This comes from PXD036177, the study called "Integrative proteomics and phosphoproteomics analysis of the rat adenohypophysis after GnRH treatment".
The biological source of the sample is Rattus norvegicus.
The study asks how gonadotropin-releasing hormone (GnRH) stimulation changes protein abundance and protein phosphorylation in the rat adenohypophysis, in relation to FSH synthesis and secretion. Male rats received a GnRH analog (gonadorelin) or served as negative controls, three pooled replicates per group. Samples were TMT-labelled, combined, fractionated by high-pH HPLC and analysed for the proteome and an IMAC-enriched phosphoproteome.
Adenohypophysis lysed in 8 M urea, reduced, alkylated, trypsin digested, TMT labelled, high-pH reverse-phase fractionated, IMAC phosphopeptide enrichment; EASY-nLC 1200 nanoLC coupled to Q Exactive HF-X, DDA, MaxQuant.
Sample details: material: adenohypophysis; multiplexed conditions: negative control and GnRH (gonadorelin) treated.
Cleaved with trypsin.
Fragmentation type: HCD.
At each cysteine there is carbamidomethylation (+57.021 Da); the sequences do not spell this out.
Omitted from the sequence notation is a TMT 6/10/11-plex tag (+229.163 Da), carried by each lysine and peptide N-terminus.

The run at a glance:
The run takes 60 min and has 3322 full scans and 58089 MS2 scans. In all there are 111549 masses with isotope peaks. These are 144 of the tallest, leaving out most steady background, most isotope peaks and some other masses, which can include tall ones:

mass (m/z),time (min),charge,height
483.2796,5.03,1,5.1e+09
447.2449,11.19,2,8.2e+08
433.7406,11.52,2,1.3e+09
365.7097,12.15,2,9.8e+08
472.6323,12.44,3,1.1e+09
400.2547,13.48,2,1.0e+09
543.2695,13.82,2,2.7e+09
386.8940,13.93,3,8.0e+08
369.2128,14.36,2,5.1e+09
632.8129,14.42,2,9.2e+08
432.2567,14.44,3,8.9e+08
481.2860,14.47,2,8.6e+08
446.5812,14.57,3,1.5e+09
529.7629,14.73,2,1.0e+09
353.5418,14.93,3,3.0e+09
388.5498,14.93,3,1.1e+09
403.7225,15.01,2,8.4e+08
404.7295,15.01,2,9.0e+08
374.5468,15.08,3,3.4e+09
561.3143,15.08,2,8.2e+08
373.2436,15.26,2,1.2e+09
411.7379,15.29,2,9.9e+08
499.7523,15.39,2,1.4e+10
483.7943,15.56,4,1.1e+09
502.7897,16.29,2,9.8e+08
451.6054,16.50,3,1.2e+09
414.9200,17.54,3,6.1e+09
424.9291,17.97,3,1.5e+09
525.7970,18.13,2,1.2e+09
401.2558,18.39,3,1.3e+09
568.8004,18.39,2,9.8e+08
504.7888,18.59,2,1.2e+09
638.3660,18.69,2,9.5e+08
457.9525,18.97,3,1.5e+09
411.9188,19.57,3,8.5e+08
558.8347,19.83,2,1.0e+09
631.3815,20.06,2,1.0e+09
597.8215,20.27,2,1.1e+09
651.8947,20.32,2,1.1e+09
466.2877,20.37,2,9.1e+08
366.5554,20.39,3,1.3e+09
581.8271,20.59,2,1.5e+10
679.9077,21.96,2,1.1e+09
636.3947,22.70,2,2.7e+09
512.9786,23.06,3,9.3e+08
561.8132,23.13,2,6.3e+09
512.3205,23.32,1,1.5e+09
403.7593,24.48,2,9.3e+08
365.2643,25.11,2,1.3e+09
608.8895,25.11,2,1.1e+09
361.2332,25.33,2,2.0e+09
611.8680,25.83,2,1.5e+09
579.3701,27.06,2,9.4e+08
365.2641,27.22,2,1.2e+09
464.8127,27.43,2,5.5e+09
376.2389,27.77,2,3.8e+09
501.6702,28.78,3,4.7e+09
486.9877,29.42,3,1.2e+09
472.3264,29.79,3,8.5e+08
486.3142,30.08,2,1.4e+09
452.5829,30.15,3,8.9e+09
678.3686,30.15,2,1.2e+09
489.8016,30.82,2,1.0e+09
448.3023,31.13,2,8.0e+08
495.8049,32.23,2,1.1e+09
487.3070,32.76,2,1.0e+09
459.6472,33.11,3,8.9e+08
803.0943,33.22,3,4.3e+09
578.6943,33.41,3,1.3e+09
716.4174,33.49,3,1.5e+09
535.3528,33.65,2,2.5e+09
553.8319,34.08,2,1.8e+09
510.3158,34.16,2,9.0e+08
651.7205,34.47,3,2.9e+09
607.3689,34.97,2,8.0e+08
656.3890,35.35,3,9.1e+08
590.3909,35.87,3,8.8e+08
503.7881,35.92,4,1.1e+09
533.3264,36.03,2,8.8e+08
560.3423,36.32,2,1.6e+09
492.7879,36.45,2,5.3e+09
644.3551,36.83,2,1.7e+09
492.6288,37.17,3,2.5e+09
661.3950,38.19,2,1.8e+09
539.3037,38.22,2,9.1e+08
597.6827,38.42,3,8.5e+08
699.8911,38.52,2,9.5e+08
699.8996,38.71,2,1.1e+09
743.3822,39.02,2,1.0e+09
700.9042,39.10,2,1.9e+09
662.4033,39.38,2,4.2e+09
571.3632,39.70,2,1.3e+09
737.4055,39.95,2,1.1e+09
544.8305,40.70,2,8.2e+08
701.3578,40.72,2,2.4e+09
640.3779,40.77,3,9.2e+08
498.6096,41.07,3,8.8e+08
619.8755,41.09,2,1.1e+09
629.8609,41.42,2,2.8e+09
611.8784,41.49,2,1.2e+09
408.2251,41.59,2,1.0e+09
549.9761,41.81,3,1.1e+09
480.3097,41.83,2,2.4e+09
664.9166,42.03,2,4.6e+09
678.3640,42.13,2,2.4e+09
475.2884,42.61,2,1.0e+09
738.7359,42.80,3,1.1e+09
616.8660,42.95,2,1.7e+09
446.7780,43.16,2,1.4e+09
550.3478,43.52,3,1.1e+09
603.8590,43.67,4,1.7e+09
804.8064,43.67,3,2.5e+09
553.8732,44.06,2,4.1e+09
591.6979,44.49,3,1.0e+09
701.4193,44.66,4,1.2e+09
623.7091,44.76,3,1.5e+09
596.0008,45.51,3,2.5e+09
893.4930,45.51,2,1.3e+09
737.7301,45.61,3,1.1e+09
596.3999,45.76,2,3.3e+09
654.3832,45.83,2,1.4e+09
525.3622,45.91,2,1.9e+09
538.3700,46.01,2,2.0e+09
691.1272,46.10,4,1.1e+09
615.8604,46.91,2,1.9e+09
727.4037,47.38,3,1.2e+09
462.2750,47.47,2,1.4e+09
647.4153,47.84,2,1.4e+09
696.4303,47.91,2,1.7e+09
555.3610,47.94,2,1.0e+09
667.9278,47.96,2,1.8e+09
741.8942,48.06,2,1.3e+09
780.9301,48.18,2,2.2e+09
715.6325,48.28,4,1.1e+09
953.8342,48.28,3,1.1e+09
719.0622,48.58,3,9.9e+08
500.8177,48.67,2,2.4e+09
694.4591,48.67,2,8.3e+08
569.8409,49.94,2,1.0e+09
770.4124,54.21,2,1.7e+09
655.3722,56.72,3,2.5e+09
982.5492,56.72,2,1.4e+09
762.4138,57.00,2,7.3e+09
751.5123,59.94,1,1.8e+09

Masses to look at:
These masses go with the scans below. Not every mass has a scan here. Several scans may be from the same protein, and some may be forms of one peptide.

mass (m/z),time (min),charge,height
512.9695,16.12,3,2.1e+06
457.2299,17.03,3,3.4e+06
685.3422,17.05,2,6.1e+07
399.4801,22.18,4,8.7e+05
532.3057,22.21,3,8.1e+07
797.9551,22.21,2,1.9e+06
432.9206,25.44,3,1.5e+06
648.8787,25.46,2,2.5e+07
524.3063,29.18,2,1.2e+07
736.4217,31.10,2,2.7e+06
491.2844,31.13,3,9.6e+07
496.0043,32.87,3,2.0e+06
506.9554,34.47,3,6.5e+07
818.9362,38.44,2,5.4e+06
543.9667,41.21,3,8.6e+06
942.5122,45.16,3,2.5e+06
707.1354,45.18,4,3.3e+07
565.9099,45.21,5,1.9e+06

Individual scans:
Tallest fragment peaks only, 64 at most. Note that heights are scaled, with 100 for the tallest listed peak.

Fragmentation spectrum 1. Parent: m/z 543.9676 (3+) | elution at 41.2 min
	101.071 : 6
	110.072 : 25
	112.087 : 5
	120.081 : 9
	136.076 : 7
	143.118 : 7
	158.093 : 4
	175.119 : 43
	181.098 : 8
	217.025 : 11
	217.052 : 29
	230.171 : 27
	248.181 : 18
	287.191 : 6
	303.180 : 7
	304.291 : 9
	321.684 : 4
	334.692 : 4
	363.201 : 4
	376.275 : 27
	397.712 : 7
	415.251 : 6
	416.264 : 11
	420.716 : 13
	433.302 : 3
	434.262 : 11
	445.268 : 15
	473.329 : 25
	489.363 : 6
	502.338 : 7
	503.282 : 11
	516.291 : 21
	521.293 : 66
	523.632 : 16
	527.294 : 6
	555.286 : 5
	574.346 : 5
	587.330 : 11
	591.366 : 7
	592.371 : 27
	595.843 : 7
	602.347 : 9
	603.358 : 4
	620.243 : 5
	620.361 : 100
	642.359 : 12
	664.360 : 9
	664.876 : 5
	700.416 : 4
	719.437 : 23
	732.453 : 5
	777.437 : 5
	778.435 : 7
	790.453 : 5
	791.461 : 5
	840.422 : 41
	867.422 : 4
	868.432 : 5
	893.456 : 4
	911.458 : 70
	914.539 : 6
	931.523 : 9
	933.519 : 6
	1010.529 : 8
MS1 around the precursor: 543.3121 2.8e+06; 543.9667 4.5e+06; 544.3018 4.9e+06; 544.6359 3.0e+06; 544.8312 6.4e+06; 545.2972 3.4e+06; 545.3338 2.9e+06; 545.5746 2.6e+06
Ions assigned:
175.119 y1 +R
303.180 y2 +Q
416.264 y3 +L
642.359 y5 +PE
321.684 y5 2+
363.201 y6 2+ +T[Dehydrated]
840.422 y7 +D
420.716 y7 2+
911.458 y8 +A
1010.529 y9 +V
287.191 b1 +G
434.262 b2 +F
521.293 b3 +S
620.361 b4 +V
719.437 b5 +V
158.093 y1-NH3
527.294 y4-H2O
893.456 y8-H2O
503.282 b3-H2O
602.347 b4-H2O
592.371 a4
181.098 internal T[Dehydrated]P
101.071 immonium Q
112.087 immonium R-NH3
120.081 immonium F
230.171 tag ion
Shortlist:
- GFSVVADT[Dehydrated]PELQR (moderate)
- GFSVVAD[Dehydrated]TPELQR (very weak)
The site of the modification is ambiguous.
Protein: LIM and SH3 domain protein 1 (Lasp1, Q99MZ8)

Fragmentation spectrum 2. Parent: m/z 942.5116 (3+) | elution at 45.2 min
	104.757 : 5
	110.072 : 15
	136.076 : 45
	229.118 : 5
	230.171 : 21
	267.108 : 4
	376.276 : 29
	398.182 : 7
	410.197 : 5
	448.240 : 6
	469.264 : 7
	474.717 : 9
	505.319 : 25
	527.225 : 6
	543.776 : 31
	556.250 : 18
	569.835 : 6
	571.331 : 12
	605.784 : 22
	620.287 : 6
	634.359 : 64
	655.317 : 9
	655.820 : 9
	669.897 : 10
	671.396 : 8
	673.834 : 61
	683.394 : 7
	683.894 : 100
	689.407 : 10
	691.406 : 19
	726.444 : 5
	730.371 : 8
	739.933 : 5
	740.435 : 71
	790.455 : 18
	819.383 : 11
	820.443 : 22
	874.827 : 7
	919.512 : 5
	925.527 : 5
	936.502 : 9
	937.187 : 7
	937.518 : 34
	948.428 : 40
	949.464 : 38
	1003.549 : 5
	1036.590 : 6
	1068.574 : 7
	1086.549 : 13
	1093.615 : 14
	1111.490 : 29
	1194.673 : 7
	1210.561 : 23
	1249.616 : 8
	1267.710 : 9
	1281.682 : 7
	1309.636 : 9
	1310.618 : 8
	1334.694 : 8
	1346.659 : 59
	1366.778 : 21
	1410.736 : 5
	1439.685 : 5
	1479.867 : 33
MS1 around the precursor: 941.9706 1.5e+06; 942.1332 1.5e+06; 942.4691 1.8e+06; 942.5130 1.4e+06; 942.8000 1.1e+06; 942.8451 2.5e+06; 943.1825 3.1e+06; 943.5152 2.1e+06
Ions assigned:
376.276 y1 +K
505.319 y2 +E
820.443 y4 +EW
1086.549 y6 +HE
543.776 y6 2+
1249.616 y7 +Y
1346.659 y8 +P
673.834 y8 2+
730.371 y9 2+ +I
569.835 b5 2+
1267.710 b6 +E
634.359 b6 2+
1366.778 b7 +V
683.894 b7 2+
1479.867 b8 +I
740.435 b8 2+
1003.549 b12 2+
936.502 prec-H2O 3+
229.118 internal EV
267.108 internal HE
398.182 internal PYH
527.225 internal PYHE
110.072 immonium H
136.076 immonium Y
230.171 tag ion
Shortlist:
- KFFQEEVIPYHEEWEK (very strong)
Protein: Long-chain specific acyl-CoA dehydrogenase, mitochondrial (Acadl, P15650)

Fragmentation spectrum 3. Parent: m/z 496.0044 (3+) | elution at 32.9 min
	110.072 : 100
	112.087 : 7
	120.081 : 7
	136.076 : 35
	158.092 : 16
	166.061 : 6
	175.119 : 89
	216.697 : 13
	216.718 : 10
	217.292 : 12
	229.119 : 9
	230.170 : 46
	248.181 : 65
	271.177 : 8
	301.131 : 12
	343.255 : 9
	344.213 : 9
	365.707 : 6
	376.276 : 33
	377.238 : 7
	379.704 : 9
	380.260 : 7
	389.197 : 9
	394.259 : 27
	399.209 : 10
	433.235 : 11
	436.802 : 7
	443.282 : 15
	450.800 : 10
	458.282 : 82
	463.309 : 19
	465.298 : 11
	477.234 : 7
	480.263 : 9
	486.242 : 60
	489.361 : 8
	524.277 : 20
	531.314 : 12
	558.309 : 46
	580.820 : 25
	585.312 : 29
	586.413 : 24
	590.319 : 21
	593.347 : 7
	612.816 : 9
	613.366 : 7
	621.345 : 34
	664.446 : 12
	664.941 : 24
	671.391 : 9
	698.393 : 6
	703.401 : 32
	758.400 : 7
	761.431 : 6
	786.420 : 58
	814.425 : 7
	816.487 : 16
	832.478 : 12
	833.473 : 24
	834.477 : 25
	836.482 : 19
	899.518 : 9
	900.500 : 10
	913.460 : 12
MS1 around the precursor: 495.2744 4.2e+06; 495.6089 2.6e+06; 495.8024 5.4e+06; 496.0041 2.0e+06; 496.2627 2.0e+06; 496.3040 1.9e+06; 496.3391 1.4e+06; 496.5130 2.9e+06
Ions assigned:
376.276 y1 +K
489.361 y2 +L
586.413 y3 +P
394.259 b3 2+ +KAE
450.800 b4 2+ +L
230.170 tag ion
Shortlist:
- KAELPLK (strong)
Protein: Zinc finger protein 608 (Zfp608, D3ZNA1)
Looks chimeric with: NVDLDLVSSHR, 3+, precursor 495.27. Ions: y1 175.119, y3 399.209, b2 443.282, y4 486.242, b3 558.309, y5 585.312, b4 671.391, y6 698.393, b5 786.420

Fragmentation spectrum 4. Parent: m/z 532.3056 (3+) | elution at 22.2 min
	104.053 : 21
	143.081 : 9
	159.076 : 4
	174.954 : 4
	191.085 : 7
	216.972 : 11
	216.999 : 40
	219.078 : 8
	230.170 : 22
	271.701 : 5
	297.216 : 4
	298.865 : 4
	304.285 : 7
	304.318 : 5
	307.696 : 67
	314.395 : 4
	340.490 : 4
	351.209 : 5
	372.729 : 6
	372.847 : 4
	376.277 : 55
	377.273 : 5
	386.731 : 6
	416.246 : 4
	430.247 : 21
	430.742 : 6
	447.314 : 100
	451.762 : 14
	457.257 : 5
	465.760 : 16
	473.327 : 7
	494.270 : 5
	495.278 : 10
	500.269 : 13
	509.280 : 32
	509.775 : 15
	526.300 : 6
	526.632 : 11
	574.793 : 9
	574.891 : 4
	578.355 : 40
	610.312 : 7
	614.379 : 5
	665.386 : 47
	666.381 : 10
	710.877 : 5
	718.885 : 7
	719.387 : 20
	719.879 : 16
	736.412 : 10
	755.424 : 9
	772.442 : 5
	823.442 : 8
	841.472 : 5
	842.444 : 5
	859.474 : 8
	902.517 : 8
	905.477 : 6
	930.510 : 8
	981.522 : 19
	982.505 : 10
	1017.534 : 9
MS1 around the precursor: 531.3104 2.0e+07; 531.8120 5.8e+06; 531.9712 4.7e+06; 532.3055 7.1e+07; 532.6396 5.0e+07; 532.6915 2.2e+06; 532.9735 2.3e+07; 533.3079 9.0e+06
Ions assigned:
376.277 y1 +K
447.314 y2 +A
578.355 y3 +M
665.386 y4 +S
736.412 y5 +A
823.442 y6 +S
981.522 y8 +SA
614.379 b3 +RLD
307.696 b3 2+
351.209 b4 2+ +S
772.442 b5 +A
386.731 b5 2+
859.474 b6 +S
430.247 b6 2+
930.510 b7 +A
465.760 b7 2+
1017.534 b8 +S
509.280 b8 2+
574.793 b9 2+ +M
610.312 b10 2+ +A
719.387 y5-NH3
755.424 b5-NH3
841.472 b6-H2O
842.444 b6-NH3
457.257 b7-NH3 2+
500.269 b8-H2O 2+
902.517 a7
526.300 prec-H2O 3+
526.632 prec-NH3 3+
159.076 internal SA
191.085 internal SM-CO
219.078 internal SM
104.053 immonium M
230.170 tag ion
Shortlist:
- RLDSASASMAK (very strong)
Protein: Long-chain specific acyl-CoA dehydrogenase, mitochondrial (Acadl, P15650)

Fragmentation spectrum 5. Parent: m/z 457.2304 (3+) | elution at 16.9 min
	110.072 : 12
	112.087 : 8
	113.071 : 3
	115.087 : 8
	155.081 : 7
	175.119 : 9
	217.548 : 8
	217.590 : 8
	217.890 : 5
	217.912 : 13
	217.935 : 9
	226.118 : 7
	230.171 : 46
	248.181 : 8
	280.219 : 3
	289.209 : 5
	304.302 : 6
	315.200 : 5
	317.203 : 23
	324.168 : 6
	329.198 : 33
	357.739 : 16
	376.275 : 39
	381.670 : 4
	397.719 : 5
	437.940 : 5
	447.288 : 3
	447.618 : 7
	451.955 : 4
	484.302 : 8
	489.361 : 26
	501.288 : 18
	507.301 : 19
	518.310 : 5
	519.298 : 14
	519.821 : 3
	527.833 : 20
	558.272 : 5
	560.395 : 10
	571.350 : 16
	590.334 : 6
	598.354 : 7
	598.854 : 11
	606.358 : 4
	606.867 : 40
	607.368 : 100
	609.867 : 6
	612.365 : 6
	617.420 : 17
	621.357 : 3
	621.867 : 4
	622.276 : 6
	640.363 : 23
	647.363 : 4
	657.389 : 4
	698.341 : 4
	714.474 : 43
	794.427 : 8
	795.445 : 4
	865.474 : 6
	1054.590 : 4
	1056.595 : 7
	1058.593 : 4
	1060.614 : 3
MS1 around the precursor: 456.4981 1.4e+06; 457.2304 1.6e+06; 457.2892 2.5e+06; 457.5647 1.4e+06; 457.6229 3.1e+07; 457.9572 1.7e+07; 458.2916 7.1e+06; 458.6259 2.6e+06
Ions assigned:
175.119 y1 +R
622.276 y5
519.298 b3 +TTS
590.334 b4 +A
647.363 b5 +G
381.670 y7-H2O 2+
501.288 b3-H2O
112.087 immonium R-NH3
230.171 tag ion
Shortlist:
- TTSAGTGGM[Oxidation]WR (strong)
Protein: Protein transport protein Sec61 subunit beta (Sec61b, F7F271)
Looks chimeric with: SPSRPGALK, 3+, precursor 457.62. Ions: y1 376.275, y2 489.361, y3 560.395, y4 617.420, b4 657.389, y5 714.474

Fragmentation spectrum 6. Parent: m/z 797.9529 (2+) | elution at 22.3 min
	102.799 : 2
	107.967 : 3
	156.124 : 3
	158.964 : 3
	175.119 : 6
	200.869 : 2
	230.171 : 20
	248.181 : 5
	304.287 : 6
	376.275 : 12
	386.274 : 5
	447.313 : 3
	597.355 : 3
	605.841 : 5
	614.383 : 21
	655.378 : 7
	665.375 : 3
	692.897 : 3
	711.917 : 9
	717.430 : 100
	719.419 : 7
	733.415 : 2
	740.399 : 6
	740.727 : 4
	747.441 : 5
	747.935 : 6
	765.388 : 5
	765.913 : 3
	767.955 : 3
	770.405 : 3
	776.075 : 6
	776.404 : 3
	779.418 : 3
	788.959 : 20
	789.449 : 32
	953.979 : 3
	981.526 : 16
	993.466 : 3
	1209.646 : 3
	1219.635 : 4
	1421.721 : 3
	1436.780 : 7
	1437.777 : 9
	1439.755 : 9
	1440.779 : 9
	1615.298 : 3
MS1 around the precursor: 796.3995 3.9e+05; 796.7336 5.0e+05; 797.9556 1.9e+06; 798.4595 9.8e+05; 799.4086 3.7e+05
The same neutral mass as scan 4, in a different charge state and at about the same time. Recurring here: that scan's b3, y1, y2, y4 and y8.
Ions assigned:
376.275 y1 +K
447.313 y2 +A
665.375 y4 +SM
981.526 y8
1209.646 y10 +LD
386.274 b1 +R
614.383 b3 +LD
1219.635 b10
597.355 b3-NH3
788.959 prec-H2O 2+
789.449 prec-NH3 2+
230.171 tag ion
Shortlist:
- RLDSASASMAK (strong)
Protein: Long-chain specific acyl-CoA dehydrogenase, mitochondrial (Acadl, P15650)

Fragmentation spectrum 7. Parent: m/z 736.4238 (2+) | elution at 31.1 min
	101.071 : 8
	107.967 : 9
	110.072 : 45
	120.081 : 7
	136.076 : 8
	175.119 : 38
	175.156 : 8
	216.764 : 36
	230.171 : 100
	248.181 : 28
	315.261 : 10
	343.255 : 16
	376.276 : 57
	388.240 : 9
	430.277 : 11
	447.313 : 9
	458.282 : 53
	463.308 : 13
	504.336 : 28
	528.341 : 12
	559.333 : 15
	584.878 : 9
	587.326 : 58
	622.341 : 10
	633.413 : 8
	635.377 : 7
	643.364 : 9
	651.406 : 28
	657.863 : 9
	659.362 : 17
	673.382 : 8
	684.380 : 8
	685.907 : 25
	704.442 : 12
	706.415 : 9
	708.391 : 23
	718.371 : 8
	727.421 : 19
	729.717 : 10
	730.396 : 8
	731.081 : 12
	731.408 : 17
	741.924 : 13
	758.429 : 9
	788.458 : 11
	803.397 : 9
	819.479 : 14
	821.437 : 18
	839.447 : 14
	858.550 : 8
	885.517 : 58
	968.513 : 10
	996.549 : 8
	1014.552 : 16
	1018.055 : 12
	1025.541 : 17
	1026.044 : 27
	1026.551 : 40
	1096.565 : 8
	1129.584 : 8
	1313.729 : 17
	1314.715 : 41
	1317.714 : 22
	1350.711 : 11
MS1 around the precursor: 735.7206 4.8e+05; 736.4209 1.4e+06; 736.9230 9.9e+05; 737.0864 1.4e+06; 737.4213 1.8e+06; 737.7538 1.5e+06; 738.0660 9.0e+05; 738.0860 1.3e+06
Ions assigned:
376.276 y1 +K
447.313 y2 +A
504.336 y3 +G
651.406 y4 +F
788.458 y5 +H
885.517 y6 +P
1014.552 y7 +E
1129.584 y8 +D
343.255 b1 +L
458.282 b2 +D
587.326 b3 +E
684.380 b4 +P
821.437 b5 +H
968.513 b6 +F
1025.541 b7 +G
1096.565 b8 +A
996.549 y7-H2O
315.261 a1
559.333 a3
727.421 prec-H2O 2+
110.072 immonium H
120.081 immonium F
230.171 tag ion
Shortlist:
- LDEPHFGAK (very strong)
Protein: Protein phosphatase 1L (Ppm1l, A6J5N2)

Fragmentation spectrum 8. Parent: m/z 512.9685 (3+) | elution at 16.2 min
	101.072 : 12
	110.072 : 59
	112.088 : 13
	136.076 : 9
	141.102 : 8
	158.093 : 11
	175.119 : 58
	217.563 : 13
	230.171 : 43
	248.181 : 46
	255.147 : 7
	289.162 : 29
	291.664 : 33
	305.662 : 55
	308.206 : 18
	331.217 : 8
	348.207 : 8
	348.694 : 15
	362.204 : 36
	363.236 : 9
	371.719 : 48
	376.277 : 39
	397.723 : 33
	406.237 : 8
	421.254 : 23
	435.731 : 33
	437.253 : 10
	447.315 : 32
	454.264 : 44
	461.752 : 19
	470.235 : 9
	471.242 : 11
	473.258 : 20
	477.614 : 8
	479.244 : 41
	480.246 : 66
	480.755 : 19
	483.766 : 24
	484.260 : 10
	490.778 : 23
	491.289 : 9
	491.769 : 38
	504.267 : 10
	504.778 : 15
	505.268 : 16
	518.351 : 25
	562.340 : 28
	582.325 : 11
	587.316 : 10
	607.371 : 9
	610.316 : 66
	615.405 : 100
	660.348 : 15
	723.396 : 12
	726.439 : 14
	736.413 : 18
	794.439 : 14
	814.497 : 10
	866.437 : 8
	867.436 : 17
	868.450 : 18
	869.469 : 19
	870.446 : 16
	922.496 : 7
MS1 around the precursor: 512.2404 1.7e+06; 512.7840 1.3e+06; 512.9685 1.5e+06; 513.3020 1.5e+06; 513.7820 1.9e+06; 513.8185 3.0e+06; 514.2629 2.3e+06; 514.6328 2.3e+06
Ions assigned:
376.277 y1 +K
447.315 y2 +A
518.351 y3 +A
615.405 y4 +P
308.206 y4 2+
814.497 y6 +AQ
473.258 b2 +EN
610.316 b3 +H
305.662 b3 2+
723.396 b4 +L
362.204 b4 2+
794.439 b5 +A
397.723 b5 2+
922.496 b6 +Q
461.752 b6 2+
726.439 y5-NH3
331.217 a1
582.325 a3
101.072 immonium Q
110.072 immonium H
230.171 tag ion
Shortlist:
- ENHLAQPAAK (very strong)
Protein: PR domain zinc finger protein 2 (Prdm2, Q63755)

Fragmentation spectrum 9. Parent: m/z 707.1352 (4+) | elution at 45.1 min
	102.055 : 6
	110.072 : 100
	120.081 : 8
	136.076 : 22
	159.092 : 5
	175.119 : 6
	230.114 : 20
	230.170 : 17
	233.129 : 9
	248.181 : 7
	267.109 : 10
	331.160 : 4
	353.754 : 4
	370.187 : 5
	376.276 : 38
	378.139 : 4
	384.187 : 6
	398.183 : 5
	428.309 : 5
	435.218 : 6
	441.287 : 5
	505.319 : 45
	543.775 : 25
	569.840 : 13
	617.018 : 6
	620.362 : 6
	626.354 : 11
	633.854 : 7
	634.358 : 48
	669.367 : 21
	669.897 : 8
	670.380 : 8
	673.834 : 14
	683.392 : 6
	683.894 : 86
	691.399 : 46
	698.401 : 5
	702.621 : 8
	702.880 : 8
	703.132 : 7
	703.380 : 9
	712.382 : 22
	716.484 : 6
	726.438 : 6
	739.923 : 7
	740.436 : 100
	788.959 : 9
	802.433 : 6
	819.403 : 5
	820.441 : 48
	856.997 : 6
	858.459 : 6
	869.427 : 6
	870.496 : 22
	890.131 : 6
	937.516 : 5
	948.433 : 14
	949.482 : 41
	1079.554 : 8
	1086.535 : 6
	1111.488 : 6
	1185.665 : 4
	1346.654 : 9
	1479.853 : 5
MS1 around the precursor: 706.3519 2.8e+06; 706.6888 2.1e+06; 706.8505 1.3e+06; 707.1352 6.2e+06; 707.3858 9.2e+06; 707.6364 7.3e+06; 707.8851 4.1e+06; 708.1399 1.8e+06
The same neutral mass as scan 2, in a different charge state and at about the same time. Shared peaks include that scan's b8 2+, y1, y2, y4, y6, y6 2+, y8 and y8 2+.
Ions assigned:
376.276 y1 +K
505.319 y2 +E
691.399 y3 +W
820.441 y4 +E
949.482 y5 +E
1086.535 y6 +H
543.775 y6 2+
1346.654 y8 +PY
673.834 y8 2+
441.287 b3 2+ +KFF
569.840 b5 2+ +QE
634.358 b6 2+ +E
683.894 b7 2+ +V
1479.853 b8 +I
740.436 b8 2+
788.959 b9 2+ +P
870.496 b10 2+ +Y
626.354 b11 3+ +H
669.367 b12 3+ +E
712.382 b13 3+ +E
802.433 y4-H2O
716.484 b2-H2O
702.880 prec-NH3 4+
267.109 internal HE
398.183 internal PYH
102.055 immonium E
110.072 immonium H
120.081 immonium F
136.076 immonium Y
159.092 immonium W
230.170 tag ion
703.132 prec-NH3 4+ isotope
703.380 prec-NH3 4+ 2nd isotope
Shortlist:
- KFFQEEVIPYHEEWEK (very strong)
Protein: Long-chain specific acyl-CoA dehydrogenase, mitochondrial (Acadl, P15650)

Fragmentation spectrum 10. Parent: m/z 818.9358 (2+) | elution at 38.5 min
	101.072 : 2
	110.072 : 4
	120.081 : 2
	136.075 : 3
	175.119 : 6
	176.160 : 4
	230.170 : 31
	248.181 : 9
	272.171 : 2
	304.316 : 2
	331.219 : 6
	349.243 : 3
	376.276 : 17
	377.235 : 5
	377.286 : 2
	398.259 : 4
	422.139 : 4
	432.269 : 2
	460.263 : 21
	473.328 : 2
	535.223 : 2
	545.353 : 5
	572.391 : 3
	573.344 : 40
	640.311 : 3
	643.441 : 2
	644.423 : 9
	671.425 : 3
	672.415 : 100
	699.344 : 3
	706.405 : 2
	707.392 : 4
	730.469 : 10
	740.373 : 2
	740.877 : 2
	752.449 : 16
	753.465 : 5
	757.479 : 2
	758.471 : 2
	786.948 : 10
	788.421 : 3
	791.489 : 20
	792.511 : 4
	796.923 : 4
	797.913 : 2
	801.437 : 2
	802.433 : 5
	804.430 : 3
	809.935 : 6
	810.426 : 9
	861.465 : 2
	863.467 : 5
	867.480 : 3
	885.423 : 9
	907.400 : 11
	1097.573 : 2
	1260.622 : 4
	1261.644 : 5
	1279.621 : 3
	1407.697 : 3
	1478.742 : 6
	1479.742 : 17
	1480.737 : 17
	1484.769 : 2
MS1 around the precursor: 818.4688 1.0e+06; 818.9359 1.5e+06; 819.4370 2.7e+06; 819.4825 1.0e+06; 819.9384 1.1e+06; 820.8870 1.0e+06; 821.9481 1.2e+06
Ions assigned:
376.276 y1 +K
643.441 y4 +PGL
730.469 y5 +S
867.480 y6 +D[Cation:Na]
1097.573 y8 +TE
1260.622 y9 +Y
377.235 b1 +F
907.400 b5
349.243 a1
809.935 prec-H2O 2+
810.426 prec-NH3 2+
120.081 immonium F
136.075 immonium Y
230.170 tag ion
Shortlist:
- FYTEDSPGLK with a sodium ion in place of a proton (+21.982 Da); the site is not settled (moderate)
Protein: Protein transport protein Sec61 subunit beta (Sec61b, F7F271), if the peptide is right

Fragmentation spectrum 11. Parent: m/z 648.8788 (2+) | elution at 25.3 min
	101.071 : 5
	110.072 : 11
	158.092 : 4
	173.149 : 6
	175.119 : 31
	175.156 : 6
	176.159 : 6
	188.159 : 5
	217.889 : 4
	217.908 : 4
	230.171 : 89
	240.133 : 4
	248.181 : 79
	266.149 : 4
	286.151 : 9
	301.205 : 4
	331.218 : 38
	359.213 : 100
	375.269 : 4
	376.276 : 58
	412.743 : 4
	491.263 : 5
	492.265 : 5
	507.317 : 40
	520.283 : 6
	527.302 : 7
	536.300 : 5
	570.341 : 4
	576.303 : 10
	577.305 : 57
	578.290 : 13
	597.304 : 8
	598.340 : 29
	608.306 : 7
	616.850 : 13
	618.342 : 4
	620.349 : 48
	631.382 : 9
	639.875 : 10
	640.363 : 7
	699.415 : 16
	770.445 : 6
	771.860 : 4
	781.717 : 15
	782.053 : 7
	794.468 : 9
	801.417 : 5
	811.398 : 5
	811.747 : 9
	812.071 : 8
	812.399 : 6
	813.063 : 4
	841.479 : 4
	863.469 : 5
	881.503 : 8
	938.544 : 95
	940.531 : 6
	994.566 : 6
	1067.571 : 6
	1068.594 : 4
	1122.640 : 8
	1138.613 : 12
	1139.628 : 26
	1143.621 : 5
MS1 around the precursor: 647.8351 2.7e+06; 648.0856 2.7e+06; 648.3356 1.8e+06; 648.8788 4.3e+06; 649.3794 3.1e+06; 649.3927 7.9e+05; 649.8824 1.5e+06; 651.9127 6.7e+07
Ions assigned:
175.119 y1 +R
699.415 y6
770.445 y7 +A
841.479 y8 +A
938.544 y9 +P
359.213 b1 +E
527.302 b3 +PA
598.340 b4 +A
794.468 b6 +PV
881.503 b7 +S
994.566 b8 +I
1122.640 b9 +Q
158.092 y1-NH3
286.151 y2-NH3
412.743 y8-NH3 2+
863.469 b7-H2O
331.218 a1
639.875 prec-H2O 2+
640.363 prec-NH3 2+
240.133 internal PAA
101.071 immonium Q
230.171 tag ion
Shortlist:
- EPAAPVSIQR (very strong)
Protein: LIM and SH3 domain protein 1 (Lasp1, Q99MZ8)

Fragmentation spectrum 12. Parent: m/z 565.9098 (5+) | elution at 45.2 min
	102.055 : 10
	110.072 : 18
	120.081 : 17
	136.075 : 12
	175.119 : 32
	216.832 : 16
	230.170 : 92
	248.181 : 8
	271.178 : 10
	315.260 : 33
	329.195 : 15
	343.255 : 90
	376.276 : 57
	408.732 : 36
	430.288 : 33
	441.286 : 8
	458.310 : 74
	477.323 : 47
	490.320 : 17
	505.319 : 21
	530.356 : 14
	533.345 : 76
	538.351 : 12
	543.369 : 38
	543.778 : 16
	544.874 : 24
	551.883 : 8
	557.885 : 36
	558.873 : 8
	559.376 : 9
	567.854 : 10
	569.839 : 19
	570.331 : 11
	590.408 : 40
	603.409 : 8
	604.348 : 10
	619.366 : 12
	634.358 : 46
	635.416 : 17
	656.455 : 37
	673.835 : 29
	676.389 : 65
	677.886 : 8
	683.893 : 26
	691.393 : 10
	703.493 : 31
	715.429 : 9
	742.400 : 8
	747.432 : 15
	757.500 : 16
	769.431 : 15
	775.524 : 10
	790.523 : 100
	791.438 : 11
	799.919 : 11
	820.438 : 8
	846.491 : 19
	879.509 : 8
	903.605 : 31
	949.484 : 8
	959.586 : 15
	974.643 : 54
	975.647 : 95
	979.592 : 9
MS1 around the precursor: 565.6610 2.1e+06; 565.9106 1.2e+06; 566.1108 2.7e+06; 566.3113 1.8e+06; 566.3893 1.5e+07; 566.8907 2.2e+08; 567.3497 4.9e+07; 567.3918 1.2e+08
Same neutral mass as scan 2, at another charge and at about the same time. Shared peaks include that scan's b5 2+, b6 2+, b7 2+, y1, y2, y4, y6 2+ and y8 2+.
Ions assigned:
376.276 y1 +K
505.319 y2 +E
691.393 y3 +W
820.438 y4 +E
949.484 y5 +E
543.778 y6 2+ +H
673.835 y8 2+ +PY
441.286 b3 2+ +KFF
569.839 b5 2+ +QE
634.358 b6 2+ +E
683.893 b7 2+ +V
102.055 immonium E
110.072 immonium H
120.081 immonium F
136.075 immonium Y
230.170 tag ion
Shortlist:
- KFFQEEVIPYHEEWEK (very strong)
Protein: Long-chain specific acyl-CoA dehydrogenase, mitochondrial (Acadl, P15650)

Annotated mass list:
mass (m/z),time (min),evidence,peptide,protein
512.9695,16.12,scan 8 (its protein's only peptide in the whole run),ENHLAQPAAK,Prdm2 (rests on one peptide)
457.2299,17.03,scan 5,TTSAGTGGM[Oxidation]WR,Sec61b
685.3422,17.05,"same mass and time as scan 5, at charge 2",TTSAGTGGM[Oxidation]WR,Sec61b
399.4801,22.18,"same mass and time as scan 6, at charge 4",RLDSASASMAK,Acadl
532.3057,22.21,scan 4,RLDSASASMAK,Acadl
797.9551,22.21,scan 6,RLDSASASMAK,Acadl
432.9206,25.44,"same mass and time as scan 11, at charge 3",EPAAPVSIQR,Lasp1
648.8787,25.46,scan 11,EPAAPVSIQR,Lasp1
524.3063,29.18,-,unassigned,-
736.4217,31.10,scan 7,LDEPHFGAK,Ppm1l
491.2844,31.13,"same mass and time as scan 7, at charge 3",LDEPHFGAK,Ppm1l
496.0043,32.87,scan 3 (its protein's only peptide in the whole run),KAELPLK,Zfp608 (rests on one peptide)
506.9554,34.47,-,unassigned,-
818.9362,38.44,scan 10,FYTEDSPGLK with a sodium ion in place of a proton (+21.982 Da); the site is not settled (uncertain),"Sec61b, if the peptide is right"
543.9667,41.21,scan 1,GFSVVADT[Dehydrated]PELQR (site uncertain),Lasp1
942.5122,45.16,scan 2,KFFQEEVIPYHEEWEK,Acadl
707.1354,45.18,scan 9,KFFQEEVIPYHEEWEK,Acadl
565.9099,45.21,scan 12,KFFQEEVIPYHEEWEK,Acadl

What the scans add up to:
- Scans 1 and 11: 2 peptides of LIM and SH3 domain protein 1 (Lasp1, Q99MZ8). These scans cover residues 97-109 and 190-199 of its 263 residues.
- Scans 2, 4, 6, 9 and 12: 2 peptides of Long-chain specific acyl-CoA dehydrogenase, mitochondrial (Acadl, P15650). These scans cover residues 66-81 and 359-369 of its 430 residues.